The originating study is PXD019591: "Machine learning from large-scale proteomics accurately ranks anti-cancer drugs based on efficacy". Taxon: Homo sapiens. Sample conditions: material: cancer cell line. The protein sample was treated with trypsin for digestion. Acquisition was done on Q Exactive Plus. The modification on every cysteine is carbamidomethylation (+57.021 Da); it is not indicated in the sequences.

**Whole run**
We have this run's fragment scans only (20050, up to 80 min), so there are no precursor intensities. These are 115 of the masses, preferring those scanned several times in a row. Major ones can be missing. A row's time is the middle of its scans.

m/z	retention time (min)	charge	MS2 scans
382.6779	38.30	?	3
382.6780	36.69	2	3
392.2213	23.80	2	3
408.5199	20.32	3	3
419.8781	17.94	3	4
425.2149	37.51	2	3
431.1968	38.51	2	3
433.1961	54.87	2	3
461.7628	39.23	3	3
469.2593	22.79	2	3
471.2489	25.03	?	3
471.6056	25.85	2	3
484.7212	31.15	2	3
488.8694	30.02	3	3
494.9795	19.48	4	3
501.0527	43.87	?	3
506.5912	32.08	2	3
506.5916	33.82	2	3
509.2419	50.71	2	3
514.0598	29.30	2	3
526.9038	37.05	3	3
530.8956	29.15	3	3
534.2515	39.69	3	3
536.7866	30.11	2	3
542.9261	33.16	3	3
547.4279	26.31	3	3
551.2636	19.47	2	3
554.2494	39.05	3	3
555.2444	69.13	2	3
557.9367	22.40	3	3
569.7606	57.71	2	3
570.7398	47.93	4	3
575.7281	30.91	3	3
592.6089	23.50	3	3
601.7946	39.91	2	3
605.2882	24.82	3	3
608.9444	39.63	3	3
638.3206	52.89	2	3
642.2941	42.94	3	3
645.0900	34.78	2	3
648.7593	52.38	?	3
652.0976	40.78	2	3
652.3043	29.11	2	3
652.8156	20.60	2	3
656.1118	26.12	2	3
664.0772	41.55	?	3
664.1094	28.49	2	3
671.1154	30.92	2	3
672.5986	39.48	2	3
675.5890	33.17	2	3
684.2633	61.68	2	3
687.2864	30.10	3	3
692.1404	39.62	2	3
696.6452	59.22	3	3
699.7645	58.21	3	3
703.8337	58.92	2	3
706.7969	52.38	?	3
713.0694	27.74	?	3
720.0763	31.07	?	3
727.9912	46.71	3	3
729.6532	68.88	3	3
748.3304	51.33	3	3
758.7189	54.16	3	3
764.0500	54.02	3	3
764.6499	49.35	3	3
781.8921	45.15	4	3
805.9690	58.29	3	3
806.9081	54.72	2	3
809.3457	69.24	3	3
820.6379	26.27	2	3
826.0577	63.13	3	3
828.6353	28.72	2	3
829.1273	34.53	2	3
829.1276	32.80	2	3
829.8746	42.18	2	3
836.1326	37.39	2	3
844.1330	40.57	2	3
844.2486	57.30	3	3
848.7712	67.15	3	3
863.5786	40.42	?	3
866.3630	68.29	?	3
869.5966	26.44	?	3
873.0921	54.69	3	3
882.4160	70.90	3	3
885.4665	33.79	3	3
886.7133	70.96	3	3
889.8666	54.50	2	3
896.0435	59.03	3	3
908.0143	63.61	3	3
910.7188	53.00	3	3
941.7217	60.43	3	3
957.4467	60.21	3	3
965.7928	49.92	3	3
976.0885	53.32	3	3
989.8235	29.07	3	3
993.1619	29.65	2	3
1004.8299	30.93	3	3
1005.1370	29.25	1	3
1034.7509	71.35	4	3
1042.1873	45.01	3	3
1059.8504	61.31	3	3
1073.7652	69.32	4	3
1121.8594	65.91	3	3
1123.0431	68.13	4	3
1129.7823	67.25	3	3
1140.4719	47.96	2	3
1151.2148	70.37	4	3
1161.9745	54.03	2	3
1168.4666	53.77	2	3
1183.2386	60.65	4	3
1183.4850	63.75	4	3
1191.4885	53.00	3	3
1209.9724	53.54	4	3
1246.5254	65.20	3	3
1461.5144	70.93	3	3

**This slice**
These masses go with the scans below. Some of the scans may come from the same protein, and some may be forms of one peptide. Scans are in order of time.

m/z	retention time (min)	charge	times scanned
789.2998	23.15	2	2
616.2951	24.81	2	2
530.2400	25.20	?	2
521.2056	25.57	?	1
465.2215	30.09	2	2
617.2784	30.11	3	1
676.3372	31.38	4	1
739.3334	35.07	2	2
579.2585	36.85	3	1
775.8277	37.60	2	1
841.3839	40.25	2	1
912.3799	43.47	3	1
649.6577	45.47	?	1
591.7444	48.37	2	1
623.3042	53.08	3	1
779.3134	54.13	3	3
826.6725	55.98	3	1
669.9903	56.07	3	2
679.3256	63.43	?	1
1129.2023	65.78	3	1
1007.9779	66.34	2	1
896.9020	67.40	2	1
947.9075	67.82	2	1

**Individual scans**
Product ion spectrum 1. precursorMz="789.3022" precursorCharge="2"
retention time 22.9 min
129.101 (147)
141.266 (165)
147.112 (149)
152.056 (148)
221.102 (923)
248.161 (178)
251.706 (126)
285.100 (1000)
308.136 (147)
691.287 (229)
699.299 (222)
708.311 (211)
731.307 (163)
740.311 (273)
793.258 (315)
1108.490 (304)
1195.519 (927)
Rank 1: M[Oxidation]HSTGTGSS[Phospho]CDLTK, probability 30%; or M[Oxidation]HSTGTGS[Phospho]SCDLTK, probability 25%; or M[Oxidation]HST[Phospho]GTGSSCDLTK, probability 15%; or M[Oxidation]HSTGT[Phospho]GSSCDLTK, probability 15%
Too few site-determining ions to place the modification firmly.
From: Rho GTPase-activating protein 31 (ARHGAP31, Q2M1Z3)
Annotated peaks (first sequence):
129.101 (147) y1-H2O
141.266 (165) unassigned
147.112 (149) y1
152.056 (148) unassigned
221.102 (923) b2-CH4SO
248.161 (178) y2
251.706 (126) unassigned
285.100 (1000) b2
308.136 (147) b3-CH4SO
691.287 (229) unassigned
699.299 (222) unassigned
708.311 (211) unassigned
731.307 (163) unassigned
740.311 (273) parent-H3PO4(2+)
793.258 (315) unassigned
1108.490 (304) y11-H3PO4
1195.519 (927) y12-H3PO4

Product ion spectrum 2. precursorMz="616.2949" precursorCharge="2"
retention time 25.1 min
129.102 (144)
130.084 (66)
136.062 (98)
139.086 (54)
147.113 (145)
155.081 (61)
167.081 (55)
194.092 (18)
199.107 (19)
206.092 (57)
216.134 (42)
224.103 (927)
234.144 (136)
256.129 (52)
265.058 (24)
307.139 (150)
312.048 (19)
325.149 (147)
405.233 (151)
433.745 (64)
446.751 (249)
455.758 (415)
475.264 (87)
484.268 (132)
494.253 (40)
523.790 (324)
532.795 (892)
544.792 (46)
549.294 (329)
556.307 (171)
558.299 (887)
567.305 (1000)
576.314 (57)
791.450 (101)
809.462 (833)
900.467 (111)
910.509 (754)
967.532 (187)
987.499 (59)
Rank 1: S[Phospho]PGTPRPPGASK, probability 99%
From: Coiled-coil domain-containing protein 9 (CCDC9, Q9Y3X0)
Annotated peaks:
129.102 (144) y1-H2O
130.084 (66) y1-NH3
136.062 (98) unassigned
139.086 (54) unassigned
147.113 (145) y1
155.081 (61) PG internal
167.081 (55) b2-H3PO4
194.092 (18) unassigned
199.107 (19) TP internal
206.092 (57) unassigned
216.134 (42) y2-H2O
224.103 (927) b3-H3PO4
234.144 (136) y2
256.129 (52) PGT internal
265.058 (24) b2
307.139 (150) unassigned
312.048 (19) unassigned
325.149 (147) b4-H3PO4
405.233 (151) y8(2+)
433.745 (64) unassigned
446.751 (249) y9-H2O(2+)
455.758 (415) y9(2+)
475.264 (87) y10-H2O(2+)
484.268 (132) y10(2+)
494.253 (40) b11-H3PO4(2+)
523.790 (324) y11-H2O(2+)
532.795 (892) y11(2+)
544.792 (46) unassigned
549.294 (329) unassigned
556.307 (171) y6
558.299 (887) unassigned
567.305 (1000) parent-H3PO4(2+)
576.314 (57) unassigned
791.450 (101) y8-H2O
809.462 (833) y8
900.467 (111) b10-H3PO4
910.509 (754) y9
967.532 (187) y10
987.499 (59) b11-H3PO4

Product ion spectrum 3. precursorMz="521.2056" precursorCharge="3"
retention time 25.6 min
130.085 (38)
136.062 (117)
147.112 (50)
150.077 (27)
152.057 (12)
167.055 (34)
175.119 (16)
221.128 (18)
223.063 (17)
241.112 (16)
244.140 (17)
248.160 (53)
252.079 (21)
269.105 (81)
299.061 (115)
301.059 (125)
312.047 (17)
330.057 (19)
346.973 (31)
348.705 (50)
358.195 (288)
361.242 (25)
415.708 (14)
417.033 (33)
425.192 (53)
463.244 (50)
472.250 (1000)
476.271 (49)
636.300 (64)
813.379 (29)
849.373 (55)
Rank 1: MHSTGTGS[Phospho]SCDLTK, probability 65%; or MHSTGTGSS[Phospho]CDLTK, probability 20%; or MHS[Phospho]TGTGSSCDLTK, probability 5%
Too few site-determining ions to place the modification firmly.
From: Rho GTPase-activating protein 31 (ARHGAP31, Q2M1Z3)
Annotated peaks (first sequence):
130.085 (38) y1-NH3
136.062 (117) unassigned
147.112 (50) y1
150.077 (27) unassigned
152.057 (12) unassigned
167.055 (34) unassigned
175.119 (16) unassigned
221.128 (18) unassigned
223.063 (17) unassigned
241.112 (16) a2
244.140 (17) unassigned
248.160 (53) y2
252.079 (21) unassigned
269.105 (81) b2
299.061 (115) unassigned
301.059 (125) unassigned
312.047 (17) unassigned
330.057 (19) unassigned
346.973 (31) unassigned
348.705 (50) unassigned
358.195 (288) unassigned
361.242 (25) y3
415.708 (14) unassigned
417.033 (33) unassigned
425.192 (53) y8-H3PO4(2+)
463.244 (50) unassigned
472.250 (1000) unassigned
476.271 (49) y4
636.300 (64) y5
813.379 (29) unassigned
849.373 (55) y8-H3PO4

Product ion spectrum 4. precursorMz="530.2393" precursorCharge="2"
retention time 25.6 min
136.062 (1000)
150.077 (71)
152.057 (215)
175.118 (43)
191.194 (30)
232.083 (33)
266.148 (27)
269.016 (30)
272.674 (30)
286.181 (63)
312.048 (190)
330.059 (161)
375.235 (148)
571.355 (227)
Rank 1: TDS[Phospho]TTVTVR, probability 15%; or T[Phospho]DSTTVTVR, probability 10%; or TDST[Phospho]TVTVR, probability 5%
Too few site-determining ions to place the modification firmly.
From: Protocadherin Fat 4 (FAT4, Q6V0I7), if the peptide is right
Annotated peaks (first sequence):
136.062 (1000) unassigned
150.077 (71) unassigned
152.057 (215) unassigned
175.118 (43) y1
191.194 (30) unassigned
232.083 (33) unassigned
266.148 (27) unassigned
269.016 (30) unassigned
272.674 (30) unassigned
286.181 (63) unassigned
312.048 (190) unassigned
330.059 (161) unassigned
375.235 (148) y3
571.355 (227) unassigned

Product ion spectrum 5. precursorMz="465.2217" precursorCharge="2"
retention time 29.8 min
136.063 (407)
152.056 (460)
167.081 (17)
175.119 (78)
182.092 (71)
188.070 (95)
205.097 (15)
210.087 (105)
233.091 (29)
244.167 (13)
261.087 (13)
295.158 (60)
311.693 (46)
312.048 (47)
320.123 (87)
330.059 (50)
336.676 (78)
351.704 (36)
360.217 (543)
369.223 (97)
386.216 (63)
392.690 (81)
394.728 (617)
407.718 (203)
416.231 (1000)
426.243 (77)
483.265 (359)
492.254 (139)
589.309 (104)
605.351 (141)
Rank 1: T[Phospho]KHPPNR, probability 35%
From: PHD finger protein 20 (PHF20, Q9BVI0), if the peptide is right
Annotated peaks:
136.063 (407) unassigned
152.056 (460) unassigned
167.081 (17) unassigned
175.119 (78) y1
182.092 (71) unassigned
188.070 (95) unassigned
205.097 (15) unassigned
210.087 (105) unassigned
233.091 (29) unassigned
244.167 (13) unassigned
261.087 (13) unassigned
295.158 (60) unassigned
311.693 (46) unassigned
312.048 (47) unassigned
320.123 (87) unassigned
330.059 (50) unassigned
336.676 (78) unassigned
351.704 (36) unassigned
360.217 (543) unassigned
369.223 (97) unassigned
386.216 (63) y3
392.690 (81) unassigned
394.728 (617) unassigned
407.718 (203) unassigned
416.231 (1000) parent-H3PO4(2+)
426.243 (77) unassigned
483.265 (359) y4
492.254 (139) unassigned
589.309 (104) unassigned
605.351 (141) unassigned

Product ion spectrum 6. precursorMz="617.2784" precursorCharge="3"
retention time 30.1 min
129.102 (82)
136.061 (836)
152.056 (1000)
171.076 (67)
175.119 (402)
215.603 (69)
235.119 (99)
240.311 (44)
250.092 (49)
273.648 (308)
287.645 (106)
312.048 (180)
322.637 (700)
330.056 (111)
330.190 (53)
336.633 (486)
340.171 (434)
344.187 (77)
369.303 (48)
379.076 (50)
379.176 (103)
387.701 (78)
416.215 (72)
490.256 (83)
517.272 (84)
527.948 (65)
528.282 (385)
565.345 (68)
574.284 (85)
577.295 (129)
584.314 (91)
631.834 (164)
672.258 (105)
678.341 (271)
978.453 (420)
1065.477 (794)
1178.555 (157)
Rank 1: GRGS[Phospho]PHLSGAGDTSISDR, probability 99%
From: Coiled-coil domain-containing protein 9 (CCDC9, Q9Y3X0)
Annotated peaks:
129.102 (82) unassigned
136.061 (836) unassigned
152.056 (1000) unassigned
171.076 (67) unassigned
175.119 (402) y1
215.603 (69) unassigned
235.119 (99) PH internal
240.311 (44) unassigned
250.092 (49) unassigned
273.648 (308) unassigned
287.645 (106) b6-H3PO4(2+)
312.048 (180) unassigned
322.637 (700) unassigned
330.056 (111) unassigned
330.190 (53) unassigned
336.633 (486) b6(2+)
340.171 (434) b4-H3PO4
344.187 (77) b7-H3PO4(2+)
369.303 (48) unassigned
379.076 (50) unassigned
379.176 (103) unassigned
387.701 (78) b8-H3PO4(2+)
416.215 (72) b9-H3PO4(2+)
490.256 (83) y4
517.272 (84) unassigned
527.948 (65) unassigned
528.282 (385) unassigned
565.345 (68) unassigned
574.284 (85) b6-H3PO4
577.295 (129) y5
584.314 (91) unassigned
631.834 (164) unassigned
672.258 (105) b6
678.341 (271) y6
978.453 (420) y10
1065.477 (794) y11
1178.555 (157) y12

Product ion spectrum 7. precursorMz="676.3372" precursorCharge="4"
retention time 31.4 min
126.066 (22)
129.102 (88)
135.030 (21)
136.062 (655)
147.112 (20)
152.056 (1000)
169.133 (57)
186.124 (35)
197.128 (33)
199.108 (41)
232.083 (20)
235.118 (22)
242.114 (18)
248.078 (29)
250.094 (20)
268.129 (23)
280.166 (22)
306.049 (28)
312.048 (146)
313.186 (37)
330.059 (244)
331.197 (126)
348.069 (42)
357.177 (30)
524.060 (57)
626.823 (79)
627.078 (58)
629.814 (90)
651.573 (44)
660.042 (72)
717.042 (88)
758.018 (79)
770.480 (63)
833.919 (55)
Rank 1: VPTSAPSLGKPNKS[Phospho]PHSS[Phospho]PTKLPSK, probability 55%; or VPTSAPSLGKPNKS[Phospho]PHS[Phospho]SPTKLPSK, probability 10%
Too few site-determining ions to place the modification firmly.
From: Nck-associated protein 5-like (NCKAP5L, Q9HCH0), if the peptide is right
Annotated peaks (first sequence):
126.066 (22) unassigned
129.102 (88) y1-H2O
135.030 (21) unassigned
136.062 (655) unassigned
147.112 (20) y1
152.056 (1000) unassigned
169.133 (57) a2
186.124 (35) unassigned
197.128 (33) b2
199.108 (41) unassigned
232.083 (20) unassigned
235.118 (22) unassigned
242.114 (18) unassigned
248.078 (29) unassigned
250.094 (20) unassigned
268.129 (23) unassigned
280.166 (22) b3-H2O
306.049 (28) unassigned
312.048 (146) unassigned
313.186 (37) y3-H2O
330.059 (244) unassigned
331.197 (126) y3
348.069 (42) unassigned
357.177 (30) unassigned
524.060 (57) unassigned
626.823 (79) unassigned
627.078 (58) unassigned
629.814 (90) y11(2+)
651.573 (44) y24(4+)
660.042 (72) unassigned
717.042 (88) unassigned
758.018 (79) unassigned
770.480 (63) y7
833.919 (55) y15-H3PO4(2+)

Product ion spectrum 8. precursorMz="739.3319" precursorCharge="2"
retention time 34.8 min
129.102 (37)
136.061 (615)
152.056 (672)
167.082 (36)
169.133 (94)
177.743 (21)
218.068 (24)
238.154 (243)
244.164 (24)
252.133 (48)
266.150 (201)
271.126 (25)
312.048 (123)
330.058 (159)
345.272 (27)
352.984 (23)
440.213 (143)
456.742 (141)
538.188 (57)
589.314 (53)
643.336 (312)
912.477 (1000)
Rank 1: SDS[Phospho]PVPTAPTSGGPK, probability 60%
From: N(6)-adenosine-methyltransferase catalytic subunit METTL3 (METTL3, Q86U44), if the peptide is right
Annotated peaks:
129.102 (37) y1-H2O
136.061 (615) unassigned
152.056 (672) unassigned
167.082 (36) unassigned
169.133 (94) unassigned
177.743 (21) unassigned
218.068 (24) unassigned
238.154 (243) unassigned
244.164 (24) y2
252.133 (48) unassigned
266.150 (201) unassigned
271.126 (25) unassigned
312.048 (123) unassigned
330.058 (159) unassigned
345.272 (27) unassigned
352.984 (23) unassigned
440.213 (143) unassigned
456.742 (141) y10(2+)
538.188 (57) unassigned
589.314 (53) y13-H3PO4(2+)
643.336 (312) y7
912.477 (1000) y10

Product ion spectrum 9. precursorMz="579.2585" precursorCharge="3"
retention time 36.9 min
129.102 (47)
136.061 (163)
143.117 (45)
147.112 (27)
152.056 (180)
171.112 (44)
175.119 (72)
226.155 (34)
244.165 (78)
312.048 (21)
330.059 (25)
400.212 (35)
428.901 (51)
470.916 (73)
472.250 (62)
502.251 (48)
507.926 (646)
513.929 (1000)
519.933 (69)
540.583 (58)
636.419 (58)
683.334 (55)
Rank 1: not identified

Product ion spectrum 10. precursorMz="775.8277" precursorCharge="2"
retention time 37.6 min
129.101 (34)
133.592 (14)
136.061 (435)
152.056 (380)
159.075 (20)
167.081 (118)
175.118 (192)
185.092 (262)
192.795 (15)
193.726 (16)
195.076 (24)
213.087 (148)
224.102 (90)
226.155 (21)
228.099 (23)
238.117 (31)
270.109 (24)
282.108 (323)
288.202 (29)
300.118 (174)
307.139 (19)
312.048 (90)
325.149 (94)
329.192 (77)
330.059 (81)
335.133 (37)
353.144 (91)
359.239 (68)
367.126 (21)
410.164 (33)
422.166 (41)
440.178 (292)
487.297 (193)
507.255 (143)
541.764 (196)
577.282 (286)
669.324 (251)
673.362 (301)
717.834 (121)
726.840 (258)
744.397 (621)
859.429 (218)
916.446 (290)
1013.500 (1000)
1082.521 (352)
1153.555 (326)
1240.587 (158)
Rank 1: DPSAS[Phospho]PGDAGEQAIR, probability 99%
From: Vinculin (VCL, P18206)
Annotated peaks:
129.101 (34) unassigned
133.592 (14) unassigned
136.061 (435) unassigned
152.056 (380) unassigned
159.075 (20) SA internal
167.081 (118) unassigned
175.118 (192) y1
185.092 (262) a2
192.795 (15) unassigned
193.726 (16) unassigned
195.076 (24) b2-H2O
213.087 (148) b2
224.102 (90) unassigned
226.155 (21) unassigned
228.099 (23) unassigned
238.117 (31) unassigned
270.109 (24) PGD internal
282.108 (323) b3-H2O
288.202 (29) y2
300.118 (174) b3
307.139 (19) unassigned
312.048 (90) unassigned
325.149 (94) unassigned
329.192 (77) unassigned
330.059 (81) unassigned
335.133 (37) unassigned
353.144 (91) b4-H2O
359.239 (68) y3
367.126 (21) unassigned
410.164 (33) unassigned
422.166 (41) unassigned
440.178 (292) b5-H3PO4
487.297 (193) y4
507.255 (143) y10(2+)
541.764 (196) y11-H3PO4(2+)
577.282 (286) y12-H3PO4(2+)
669.324 (251) y14-H3PO4(2+)
673.362 (301) y6
717.834 (121) unassigned
726.840 (258) parent-H3PO4(2+)
744.397 (621) y7
859.429 (218) y8
916.446 (290) y9
1013.500 (1000) y10
1082.521 (352) y11-H3PO4
1153.555 (326) y12-H3PO4
1240.587 (158) y13-H3PO4

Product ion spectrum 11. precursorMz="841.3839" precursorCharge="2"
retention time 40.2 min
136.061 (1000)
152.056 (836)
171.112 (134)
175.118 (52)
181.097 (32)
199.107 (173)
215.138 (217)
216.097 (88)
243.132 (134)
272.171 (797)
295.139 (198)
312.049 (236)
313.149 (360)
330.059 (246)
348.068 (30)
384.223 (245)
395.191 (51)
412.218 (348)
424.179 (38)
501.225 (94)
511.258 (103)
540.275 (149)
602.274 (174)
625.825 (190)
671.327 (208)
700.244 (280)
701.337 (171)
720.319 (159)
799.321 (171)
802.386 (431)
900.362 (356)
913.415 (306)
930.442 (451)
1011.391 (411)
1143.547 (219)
Rank 1: LEPTNVQTVTCS[Phospho]PR, probability 99%
From: Cell division control protein 6 homolog (CDC6, Q99741)
Annotated peaks:
136.061 (1000) unassigned
152.056 (836) unassigned
171.112 (134) PT-CO internal
175.118 (52) y1
181.097 (32) PT-H2O internal
199.107 (173) PT internal
215.138 (217) a2
216.097 (88) TN internal
243.132 (134) b2
272.171 (797) y2
295.139 (198) PTN-H2O internal
312.049 (236) unassigned
313.149 (360) PTN internal
330.059 (246) unassigned
348.068 (30) unassigned
384.223 (245) unassigned
395.191 (51) unassigned
412.218 (348) PTNV internal
424.179 (38) unassigned
501.225 (94) y4-H3PO4
511.258 (103) unassigned
540.275 (149) PTNVQ internal
602.274 (174) y5-H3PO4
625.825 (190) unassigned
671.327 (208) y12-H3PO4(2+)
700.244 (280) y5
701.337 (171) y6-H3PO4
720.319 (159) y12(2+)
799.321 (171) y6
802.386 (431) y7-H3PO4
900.362 (356) y7
913.415 (306) unassigned
930.442 (451) y8-H3PO4
1011.391 (411) y8-NH3
1143.547 (219) y10-H3PO4

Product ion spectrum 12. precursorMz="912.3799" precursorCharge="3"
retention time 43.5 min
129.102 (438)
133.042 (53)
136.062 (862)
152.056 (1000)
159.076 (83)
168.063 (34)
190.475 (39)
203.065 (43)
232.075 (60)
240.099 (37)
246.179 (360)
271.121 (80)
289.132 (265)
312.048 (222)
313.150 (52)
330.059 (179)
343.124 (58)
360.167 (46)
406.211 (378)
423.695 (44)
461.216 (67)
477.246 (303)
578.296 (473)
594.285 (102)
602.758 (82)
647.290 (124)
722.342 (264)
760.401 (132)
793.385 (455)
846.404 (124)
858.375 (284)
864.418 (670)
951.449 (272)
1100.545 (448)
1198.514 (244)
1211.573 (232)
Rank 1: KGGSYTQAASSDSAQGS[Phospho]DVS[Phospho]LTACKV, probability 40%; or KGGSYTQAASSDS[Phospho]AQGSDVS[Phospho]LTACKV, probability 25%; or KGGSYTQAASS[Phospho]DSAQGSDVS[Phospho]LTACKV, probability 25%
Too few site-determining ions to place the modification firmly.
From: HLA class I histocompatibility antigen, A alpha chain (HLA-A, P04439)
Annotated peaks (first sequence):
129.102 (438) unassigned
133.042 (53) imm. C(cam)
136.062 (862) unassigned
152.056 (1000) unassigned
159.076 (83) AS internal
168.063 (34) unassigned
190.475 (39) unassigned
203.065 (43) SD internal
232.075 (60) AC internal
240.099 (37) unassigned
246.179 (360) y2
271.121 (80) unassigned
289.132 (265) b6-NH3(2+)
312.048 (222) unassigned
313.150 (52) b4-NH3
330.059 (179) unassigned
343.124 (58) unassigned
360.167 (46) ACK internal
406.211 (378) y3
423.695 (44) unassigned
461.216 (67) TACK internal
477.246 (303) y4
578.296 (473) y5
594.285 (102) b6
602.758 (82) unassigned
647.290 (124) b14-H2O(2+)
722.342 (264) b7
760.401 (132) y7-H3PO4
793.385 (455) b8
846.404 (124) b9-H2O
858.375 (284) y7
864.418 (670) b9
951.449 (272) b10
1100.545 (448) unassigned
1198.514 (244) y11-H3PO4
1211.573 (232) unassigned

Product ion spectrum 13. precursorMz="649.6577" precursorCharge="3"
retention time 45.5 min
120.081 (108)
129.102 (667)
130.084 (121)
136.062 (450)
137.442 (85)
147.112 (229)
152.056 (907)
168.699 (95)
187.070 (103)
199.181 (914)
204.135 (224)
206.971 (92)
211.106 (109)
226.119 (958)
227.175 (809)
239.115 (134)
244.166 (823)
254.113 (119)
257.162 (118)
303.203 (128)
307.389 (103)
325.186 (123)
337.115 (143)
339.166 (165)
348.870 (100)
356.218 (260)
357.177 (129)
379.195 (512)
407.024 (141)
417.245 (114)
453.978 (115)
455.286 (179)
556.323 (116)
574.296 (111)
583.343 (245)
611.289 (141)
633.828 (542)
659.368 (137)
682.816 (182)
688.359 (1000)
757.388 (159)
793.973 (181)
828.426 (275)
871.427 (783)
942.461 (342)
Rank 1: LLEVQPQVANS[Phospho]PSSAAQK, probability 99%
From: EH domain-binding protein 1 (EHBP1, Q8NDI1)
Annotated peaks:
120.081 (108) unassigned
129.102 (667) y1-H2O
130.084 (121) unassigned
136.062 (450) unassigned
137.442 (85) unassigned
147.112 (229) y1
152.056 (907) unassigned
168.699 (95) unassigned
187.070 (103) unassigned
199.181 (914) a2
204.135 (224) unassigned
206.971 (92) unassigned
211.106 (109) unassigned
226.119 (958) QP internal
227.175 (809) b2
239.115 (134) unassigned
244.166 (823) unassigned
254.113 (119) unassigned
257.162 (118) y2-H2O
303.203 (128) unassigned
307.389 (103) unassigned
325.186 (123) VQP internal
337.115 (143) unassigned
339.166 (165) EVQ-H2O internal
348.870 (100) unassigned
356.218 (260) b3
357.177 (129) EVQ internal
379.195 (512) y8-H3PO4(2+)
407.024 (141) unassigned
417.245 (114) y4
453.978 (115) unassigned
455.286 (179) b4
556.323 (116) unassigned
574.296 (111) unassigned
583.343 (245) b5
611.289 (141) unassigned
633.828 (542) y13-H3PO4(2+)
659.368 (137) unassigned
682.816 (182) y13(2+)
688.359 (1000) y7
757.388 (159) y8-H3PO4
793.973 (181) unassigned
828.426 (275) unassigned
871.427 (783) y9-H3PO4
942.461 (342) y10-H3PO4

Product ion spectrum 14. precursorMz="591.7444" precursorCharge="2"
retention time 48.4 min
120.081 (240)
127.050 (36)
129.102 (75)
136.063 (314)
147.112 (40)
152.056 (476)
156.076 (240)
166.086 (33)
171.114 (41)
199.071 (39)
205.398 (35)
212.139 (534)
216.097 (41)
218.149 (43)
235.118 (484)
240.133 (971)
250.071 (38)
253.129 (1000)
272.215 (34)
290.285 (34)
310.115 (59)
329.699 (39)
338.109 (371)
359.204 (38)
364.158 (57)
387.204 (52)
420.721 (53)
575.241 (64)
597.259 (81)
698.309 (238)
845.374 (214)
Rank 1: not identified

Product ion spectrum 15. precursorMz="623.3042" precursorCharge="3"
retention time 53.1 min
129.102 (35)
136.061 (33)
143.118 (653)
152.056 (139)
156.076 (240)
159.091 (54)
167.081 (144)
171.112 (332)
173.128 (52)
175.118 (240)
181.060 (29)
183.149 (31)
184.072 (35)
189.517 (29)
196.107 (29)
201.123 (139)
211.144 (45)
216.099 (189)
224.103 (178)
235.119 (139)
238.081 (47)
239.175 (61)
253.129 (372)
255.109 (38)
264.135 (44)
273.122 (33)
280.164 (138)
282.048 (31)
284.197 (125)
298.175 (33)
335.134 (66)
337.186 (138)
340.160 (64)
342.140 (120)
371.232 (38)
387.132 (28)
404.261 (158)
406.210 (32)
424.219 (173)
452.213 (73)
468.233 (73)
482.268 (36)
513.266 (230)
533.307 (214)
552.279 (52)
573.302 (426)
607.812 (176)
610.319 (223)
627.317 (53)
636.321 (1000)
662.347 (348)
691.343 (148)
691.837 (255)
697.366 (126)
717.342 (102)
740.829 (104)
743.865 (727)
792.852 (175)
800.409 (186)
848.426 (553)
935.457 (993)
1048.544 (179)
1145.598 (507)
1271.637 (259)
Rank 1: GLLSQGS[Phospho]PLSWEETKR, probability 99%
From: Glutamate--cysteine ligase catalytic subunit (GCLC, P48506)
Annotated peaks:
129.102 (35) unassigned
136.061 (33) unassigned
143.118 (653) a2
152.056 (139) unassigned
156.076 (240) unassigned
159.091 (54) imm. W
167.081 (144) unassigned
171.112 (332) b2
173.128 (52) LS-CO internal
175.118 (240) y1
181.060 (29) unassigned
183.149 (31) PL-CO internal
184.072 (35) unassigned
189.517 (29) unassigned
196.107 (29) unassigned
201.123 (139) LS internal
211.144 (45) PL internal
216.099 (189) SQ internal
224.103 (178) unassigned
235.119 (139) unassigned
238.081 (47) unassigned
239.175 (61) unassigned
253.129 (372) unassigned
255.109 (38) SQG-H2O internal
264.135 (44) unassigned
273.122 (33) SQG internal
280.164 (138) PLS-H2O internal
282.048 (31) unassigned
284.197 (125) b3
298.175 (33) PLS internal
335.134 (66) unassigned
337.186 (138) unassigned
340.160 (64) unassigned
342.140 (120) unassigned
371.232 (38) b4
387.132 (28) unassigned
404.261 (158) y3
406.210 (32) unassigned
424.219 (173) unassigned
452.213 (73) unassigned
468.233 (73) y7(2+)
482.268 (36) b5-NH3
513.266 (230) unassigned
533.307 (214) y4
552.279 (52) unassigned
573.302 (426) y9(2+)
607.812 (176) y10-H3PO4(2+)
610.319 (223) unassigned
627.317 (53) unassigned
636.321 (1000) y11-H3PO4(2+)
662.347 (348) y5
691.343 (148) unassigned
691.837 (255) unassigned
697.366 (126) unassigned
717.342 (102) unassigned
740.829 (104) y12-NH3(2+)
743.865 (727) y13-H3PO4(2+)
792.852 (175) y13(2+)
800.409 (186) y14-H3PO4(2+)
848.426 (553) y6
935.457 (993) y7
1048.544 (179) y8
1145.598 (507) y9
1271.637 (259) y11-H3PO4

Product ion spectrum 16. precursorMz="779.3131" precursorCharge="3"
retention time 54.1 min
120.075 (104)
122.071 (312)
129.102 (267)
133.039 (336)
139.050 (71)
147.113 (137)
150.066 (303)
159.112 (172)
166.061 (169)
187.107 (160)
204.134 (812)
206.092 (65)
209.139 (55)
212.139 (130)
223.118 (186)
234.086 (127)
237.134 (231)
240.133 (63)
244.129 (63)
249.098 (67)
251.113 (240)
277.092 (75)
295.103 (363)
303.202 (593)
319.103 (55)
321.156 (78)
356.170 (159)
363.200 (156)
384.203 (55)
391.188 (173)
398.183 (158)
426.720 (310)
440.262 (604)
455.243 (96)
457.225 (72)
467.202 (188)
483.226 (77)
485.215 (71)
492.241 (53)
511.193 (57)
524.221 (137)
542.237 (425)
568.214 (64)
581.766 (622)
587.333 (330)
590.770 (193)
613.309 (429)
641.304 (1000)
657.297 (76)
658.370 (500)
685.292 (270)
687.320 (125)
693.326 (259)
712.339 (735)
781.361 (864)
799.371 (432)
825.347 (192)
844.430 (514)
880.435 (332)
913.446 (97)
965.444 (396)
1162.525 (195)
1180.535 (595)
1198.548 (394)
Rank 1: no reliable match

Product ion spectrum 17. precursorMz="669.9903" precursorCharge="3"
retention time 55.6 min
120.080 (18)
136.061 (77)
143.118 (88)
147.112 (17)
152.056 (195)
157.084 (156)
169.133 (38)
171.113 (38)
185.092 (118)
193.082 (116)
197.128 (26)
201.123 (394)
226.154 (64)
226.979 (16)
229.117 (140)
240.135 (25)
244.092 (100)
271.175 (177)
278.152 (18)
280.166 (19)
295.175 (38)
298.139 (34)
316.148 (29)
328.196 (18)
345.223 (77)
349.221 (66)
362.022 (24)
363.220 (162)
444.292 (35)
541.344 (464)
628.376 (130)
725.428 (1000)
Rank 1: DLSTS[Phospho]PKPS[Phospho]PIPSPVLGR, probability 65%; or DLST[Phospho]SPKPS[Phospho]PIPSPVLGR, probability 10%; or DLST[Phospho]S[Phospho]PKPSPIPSPVLGR, probability 5%
Too few site-determining ions to place the modification firmly.
From: EH domain-binding protein 1 (EHBP1, Q8NDI1)
Annotated peaks (first sequence):
120.080 (18) unassigned
136.061 (77) unassigned
143.118 (88) LG-CO internal
147.112 (17) unassigned
152.056 (195) unassigned
157.084 (156) unassigned
169.133 (38) PV-CO internal
171.113 (38) LG internal
185.092 (118) PS internal
193.082 (116) unassigned
197.128 (26) PV internal
201.123 (394) a2
226.154 (64) PK internal
226.979 (16) unassigned
229.117 (140) b2
240.135 (25) unassigned
244.092 (100) unassigned
271.175 (177) y5(2+)
278.152 (18) unassigned
280.166 (19) unassigned
295.175 (38) unassigned
298.139 (34) b3-H2O
316.148 (29) b3
328.196 (18) y3-NH3
345.223 (77) y3
349.221 (66) unassigned
362.022 (24) unassigned
363.220 (162) y7(2+)
444.292 (35) y4
541.344 (464) y5
628.376 (130) y6
725.428 (1000) y7

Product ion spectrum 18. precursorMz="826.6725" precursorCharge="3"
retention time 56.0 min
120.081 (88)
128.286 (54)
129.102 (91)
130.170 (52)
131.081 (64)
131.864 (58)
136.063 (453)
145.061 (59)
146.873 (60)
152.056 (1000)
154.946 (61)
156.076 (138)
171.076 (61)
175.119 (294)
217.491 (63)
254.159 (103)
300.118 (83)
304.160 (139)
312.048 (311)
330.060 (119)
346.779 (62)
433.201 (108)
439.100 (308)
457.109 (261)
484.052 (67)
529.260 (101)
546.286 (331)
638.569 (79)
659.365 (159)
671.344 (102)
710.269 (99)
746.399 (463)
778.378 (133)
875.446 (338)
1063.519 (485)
Rank 1: GSDEENLDS[Phospho]ETSASTESLLEER, probability 30%; or GSDEENLDSETS[Phospho]ASTESLLEER, probability 25%; or GSDEENLDSET[Phospho]SASTESLLEER, probability 20%; or GS[Phospho]DEENLDSETSASTESLLEER, probability 15%
Too few site-determining ions to place the modification firmly.
From: Unconventional myosin-IXb (MYO9B, Q13459)
Annotated peaks (first sequence):
120.081 (88) unassigned
128.286 (54) unassigned
129.102 (91) unassigned
130.170 (52) unassigned
131.081 (64) unassigned
131.864 (58) unassigned
136.063 (453) unassigned
145.061 (59) b2
146.873 (60) unassigned
152.056 (1000) unassigned
154.946 (61) unassigned
156.076 (138) unassigned
171.076 (61) unassigned
175.119 (294) y1
217.491 (63) unassigned
254.159 (103) unassigned
300.118 (83) unassigned
304.160 (139) y2
312.048 (311) unassigned
330.060 (119) unassigned
346.779 (62) unassigned
433.201 (108) y3
439.100 (308) unassigned
457.109 (261) unassigned
484.052 (67) unassigned
529.260 (101) y4-NH3
546.286 (331) y4
638.569 (79) unassigned
659.365 (159) y5
671.344 (102) unassigned
710.269 (99) unassigned
746.399 (463) y6
778.378 (133) unassigned
875.446 (338) y7
1063.519 (485) y9

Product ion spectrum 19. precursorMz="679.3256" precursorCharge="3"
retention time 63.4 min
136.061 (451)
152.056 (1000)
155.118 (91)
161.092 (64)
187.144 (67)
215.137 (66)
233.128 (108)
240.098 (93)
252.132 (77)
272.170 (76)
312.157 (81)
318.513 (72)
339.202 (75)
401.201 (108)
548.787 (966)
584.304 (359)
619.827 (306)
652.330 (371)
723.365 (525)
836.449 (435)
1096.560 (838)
Rank 1: TSS[Phospho]LDTLAAPYLAGHWPR, probability 30%; or TS[Phospho]SLDTLAAPYLAGHWPR, probability 30%; or T[Phospho]SSLDTLAAPYLAGHWPR, probability 20%; or TSSLDT[Phospho]LAAPYLAGHWPR, probability 10%
Too few site-determining ions to place the modification firmly.
From: Protein FAM117B (FAM117B, Q6P1L5)
Annotated peaks (first sequence):
136.061 (451) unassigned
152.056 (1000) unassigned
155.118 (91) unassigned
161.092 (64) a2
187.144 (67) TL-CO internal
215.137 (66) TL internal
233.128 (108) unassigned
240.098 (93) unassigned
252.132 (77) unassigned
272.170 (76) y2
312.157 (81) unassigned
318.513 (72) unassigned
339.202 (75) unassigned
401.201 (108) DTLA internal
548.787 (966) y9(2+)
584.304 (359) y10(2+)
619.827 (306) y11(2+)
652.330 (371) y5
723.365 (525) y6
836.449 (435) y7
1096.560 (838) y9

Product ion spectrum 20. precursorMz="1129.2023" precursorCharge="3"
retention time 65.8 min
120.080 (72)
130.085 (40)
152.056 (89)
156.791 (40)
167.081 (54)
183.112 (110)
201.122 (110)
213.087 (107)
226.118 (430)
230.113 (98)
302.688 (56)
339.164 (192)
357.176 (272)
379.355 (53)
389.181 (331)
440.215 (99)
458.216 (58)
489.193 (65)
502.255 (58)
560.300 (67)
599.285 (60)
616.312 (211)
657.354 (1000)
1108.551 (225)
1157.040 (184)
Rank 1: EVQTPQYLNPFDEPEAFVTIKDS[Phospho]PPQSTK, probability 50%; or EVQTPQYLNPFDEPEAFVT[Phospho]IKDSPPQSTK, probability 5%
Too few site-determining ions to place the modification firmly.
From: EH domain-binding protein 1 (EHBP1, Q8NDI1), if the peptide is right
Annotated peaks (first sequence):
120.080 (72) imm. F
130.085 (40) y1-NH3
152.056 (89) unassigned
156.791 (40) unassigned
167.081 (54) unassigned
183.112 (110) unassigned
201.122 (110) a2
213.087 (107) unassigned
226.118 (430) PQ internal
230.113 (98) QT internal
302.688 (56) unassigned
339.164 (192) b3-H2O
357.176 (272) b3
379.355 (53) unassigned
389.181 (331) PQY internal
440.215 (99) b4-H2O
458.216 (58) b4
489.193 (65) PFDE internal
502.255 (58) unassigned
560.300 (67) y5
599.285 (60) unassigned
616.312 (211) unassigned
657.354 (1000) y6
1108.551 (225) unassigned
1157.040 (184) y20(2+)

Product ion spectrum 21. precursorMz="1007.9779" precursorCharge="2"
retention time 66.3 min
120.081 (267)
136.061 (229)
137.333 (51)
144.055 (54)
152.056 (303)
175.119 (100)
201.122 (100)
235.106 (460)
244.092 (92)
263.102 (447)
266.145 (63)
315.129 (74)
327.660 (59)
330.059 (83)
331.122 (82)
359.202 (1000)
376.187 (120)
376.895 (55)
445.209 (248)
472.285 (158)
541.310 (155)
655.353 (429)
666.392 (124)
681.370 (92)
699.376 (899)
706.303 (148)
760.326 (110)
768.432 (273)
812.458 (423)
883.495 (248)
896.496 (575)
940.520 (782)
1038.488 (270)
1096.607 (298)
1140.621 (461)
Rank 1: DFLSNEASLGAIGTS[Phospho]LPSR, probability 85%; or DFLSNEASLGAIGT[Phospho]SLPSR, probability 15%
Too few site-determining ions to place the modification firmly.
From: Ankyrin repeat and IBR domain-containing protein 1 (ANKIB1, Q9P2G1)
Annotated peaks (first sequence):
120.081 (267) imm. F
136.061 (229) unassigned
137.333 (51) unassigned
144.055 (54) unassigned
152.056 (303) unassigned
175.119 (100) y1
201.122 (100) LS internal
235.106 (460) a2
244.092 (92) NE internal
263.102 (447) b2
266.145 (63) unassigned
315.129 (74) NEA internal
327.660 (59) unassigned
330.059 (83) unassigned
331.122 (82) SNE internal
359.202 (1000) y3
376.187 (120) b3
376.895 (55) unassigned
445.209 (248) b4-H2O
472.285 (158) y4
541.310 (155) y5-H3PO4
655.353 (429) unassigned
666.392 (124) unassigned
681.370 (92) unassigned
699.376 (899) y7-H3PO4
706.303 (148) b6
760.326 (110) b7-NH3
768.432 (273) unassigned
812.458 (423) y8-H3PO4
883.495 (248) y9-H3PO4
896.496 (575) unassigned
940.520 (782) y10-H3PO4
1038.488 (270) y10
1096.607 (298) unassigned
1140.621 (461) y12-H3PO4

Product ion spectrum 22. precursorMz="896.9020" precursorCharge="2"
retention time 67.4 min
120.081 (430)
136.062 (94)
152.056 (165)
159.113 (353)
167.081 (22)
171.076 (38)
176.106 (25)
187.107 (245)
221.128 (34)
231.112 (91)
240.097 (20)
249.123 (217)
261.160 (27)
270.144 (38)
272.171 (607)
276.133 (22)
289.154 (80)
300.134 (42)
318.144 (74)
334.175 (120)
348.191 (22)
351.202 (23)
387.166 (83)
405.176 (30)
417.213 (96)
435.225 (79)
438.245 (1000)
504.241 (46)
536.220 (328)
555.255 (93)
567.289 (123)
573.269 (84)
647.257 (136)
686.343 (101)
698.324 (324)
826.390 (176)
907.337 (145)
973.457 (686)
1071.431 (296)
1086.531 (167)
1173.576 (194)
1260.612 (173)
Rank 1: SVFTSSLFQMEPS[Phospho]PR, probability 99%
From: Rho GTPase-activating protein 31 (ARHGAP31, Q2M1Z3)
Annotated peaks:
120.081 (430) imm. F
136.062 (94) unassigned
152.056 (165) unassigned
159.113 (353) a2
167.081 (22) unassigned
171.076 (38) unassigned
176.106 (25) unassigned
187.107 (245) b2
221.128 (34) FT-CO internal
231.112 (91) FT-H2O internal
240.097 (20) unassigned
249.123 (217) FT internal
261.160 (27) LF internal
270.144 (38) unassigned
272.171 (607) y2
276.133 (22) FQ internal
289.154 (80) unassigned
300.134 (42) unassigned
318.144 (74) unassigned
334.175 (120) b3
348.191 (22) VFT internal
351.202 (23) unassigned
387.166 (83) unassigned
405.176 (30) unassigned
417.213 (96) b4-H2O
435.225 (79) b4
438.245 (1000) y4-H3PO4
504.241 (46) b5-H2O
536.220 (328) y4
555.255 (93) unassigned
567.289 (123) y5-H3PO4
573.269 (84) unassigned
647.257 (136) y5-H2O
686.343 (101) unassigned
698.324 (324) y6-H3PO4
826.390 (176) y7-H3PO4
907.337 (145) y7-NH3
973.457 (686) y8-H3PO4
1071.431 (296) y8
1086.531 (167) y9-H3PO4
1173.576 (194) y10-H3PO4
1260.612 (173) y11-H3PO4

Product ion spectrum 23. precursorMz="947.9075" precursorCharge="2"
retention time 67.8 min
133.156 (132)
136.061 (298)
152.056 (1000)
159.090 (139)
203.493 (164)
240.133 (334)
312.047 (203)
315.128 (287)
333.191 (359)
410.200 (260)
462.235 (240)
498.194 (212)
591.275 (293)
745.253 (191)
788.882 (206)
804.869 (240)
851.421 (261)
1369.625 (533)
Rank 1: TSS[Phospho]GLGGSTTDFLEEWK, probability 50%; or TS[Phospho]SGLGGSTTDFLEEWK, probability 30%; or T[Phospho]SSGLGGSTTDFLEEWK, probability 5%
Too few site-determining ions to place the modification firmly.
From: PRKC apoptosis WT1 regulator protein (PAWR, Q96IZ0)
Annotated peaks (first sequence):
133.156 (132) unassigned
136.061 (298) unassigned
152.056 (1000) unassigned
159.090 (139) imm. W
203.493 (164) unassigned
240.133 (334) unassigned
312.047 (203) unassigned
315.128 (287) b4-H3PO4
333.191 (359) y2
410.200 (260) unassigned
462.235 (240) y3
498.194 (212) unassigned
591.275 (293) y4
745.253 (191) unassigned
788.882 (206) unassigned
804.869 (240) y15-H3PO4(2+)
851.421 (261) y6
1369.625 (533) y12

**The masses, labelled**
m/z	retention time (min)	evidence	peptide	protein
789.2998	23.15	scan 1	M[Oxidation]HSTGTGSS[Phospho]CDLTK (site uncertain)	ARHGAP31
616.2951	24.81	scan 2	S[Phospho]PGTPRPPGASK	CCDC9
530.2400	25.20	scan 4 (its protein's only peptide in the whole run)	TDS[Phospho]TTVTVR (only a guess)	FAT4, if the peptide is right (rests on one peptide)
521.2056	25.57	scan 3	MHSTGTGS[Phospho]SCDLTK (site uncertain)	ARHGAP31
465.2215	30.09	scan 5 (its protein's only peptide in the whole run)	T[Phospho]KHPPNR (only a guess)	PHF20, if the peptide is right (rests on one peptide)
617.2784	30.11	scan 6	GRGS[Phospho]PHLSGAGDTSISDR	CCDC9
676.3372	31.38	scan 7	VPTSAPSLGKPNKS[Phospho]PHSS[Phospho]PTKLPSK (uncertain)	NCKAP5L, if the peptide is right
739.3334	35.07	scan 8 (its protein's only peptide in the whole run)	SDS[Phospho]PVPTAPTSGGPK (uncertain)	METTL3, if the peptide is right (rests on one peptide)
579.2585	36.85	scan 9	unassigned	-
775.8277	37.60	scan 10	DPSAS[Phospho]PGDAGEQAIR	VCL
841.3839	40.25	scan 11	LEPTNVQTVTCS[Phospho]PR	CDC6
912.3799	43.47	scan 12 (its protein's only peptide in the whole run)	KGGSYTQAASSDSAQGS[Phospho]DVS[Phospho]LTACKV (site uncertain)	HLA-A (rests on one peptide)
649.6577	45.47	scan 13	LLEVQPQVANS[Phospho]PSSAAQK	EHBP1
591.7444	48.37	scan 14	unassigned	-
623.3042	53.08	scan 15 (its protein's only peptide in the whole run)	GLLSQGS[Phospho]PLSWEETKR	GCLC (rests on one peptide)
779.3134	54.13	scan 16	unassigned	-
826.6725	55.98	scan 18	GSDEENLDS[Phospho]ETSASTESLLEER (site uncertain)	MYO9B
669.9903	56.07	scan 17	DLSTS[Phospho]PKPS[Phospho]PIPSPVLGR (site uncertain)	EHBP1
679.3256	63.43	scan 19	TSS[Phospho]LDTLAAPYLAGHWPR (site uncertain)	FAM117B
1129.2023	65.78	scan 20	EVQTPQYLNPFDEPEAFVTIKDS[Phospho]PPQSTK (uncertain)	EHBP1, if the peptide is right
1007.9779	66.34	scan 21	DFLSNEASLGAIGTS[Phospho]LPSR (site uncertain)	ANKIB1
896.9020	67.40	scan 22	SVFTSSLFQMEPS[Phospho]PR	ARHGAP31
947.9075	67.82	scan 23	TSS[Phospho]GLGGSTTDFLEEWK (site uncertain)	PAWR

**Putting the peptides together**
- Scans 1, 3 and 22: 2 peptides of Rho GTPase-activating protein 31 (ARHGAP31, Q2M1Z3). These scans cover residues 380-393 and 464-478 of its 1444 residues.
- Scans 2 and 6: 2 peptides of Coiled-coil domain-containing protein 9 (CCDC9, Q9Y3X0). These scans cover residues 80-91 and 134-151 of its 531 residues.
- Scans 13 and 17: 2 peptides of EH domain-binding protein 1 (EHBP1, Q8NDI1). These scans cover residues 424-441 and 954-971 of its 1231 residues. Scan 20 may belong here too.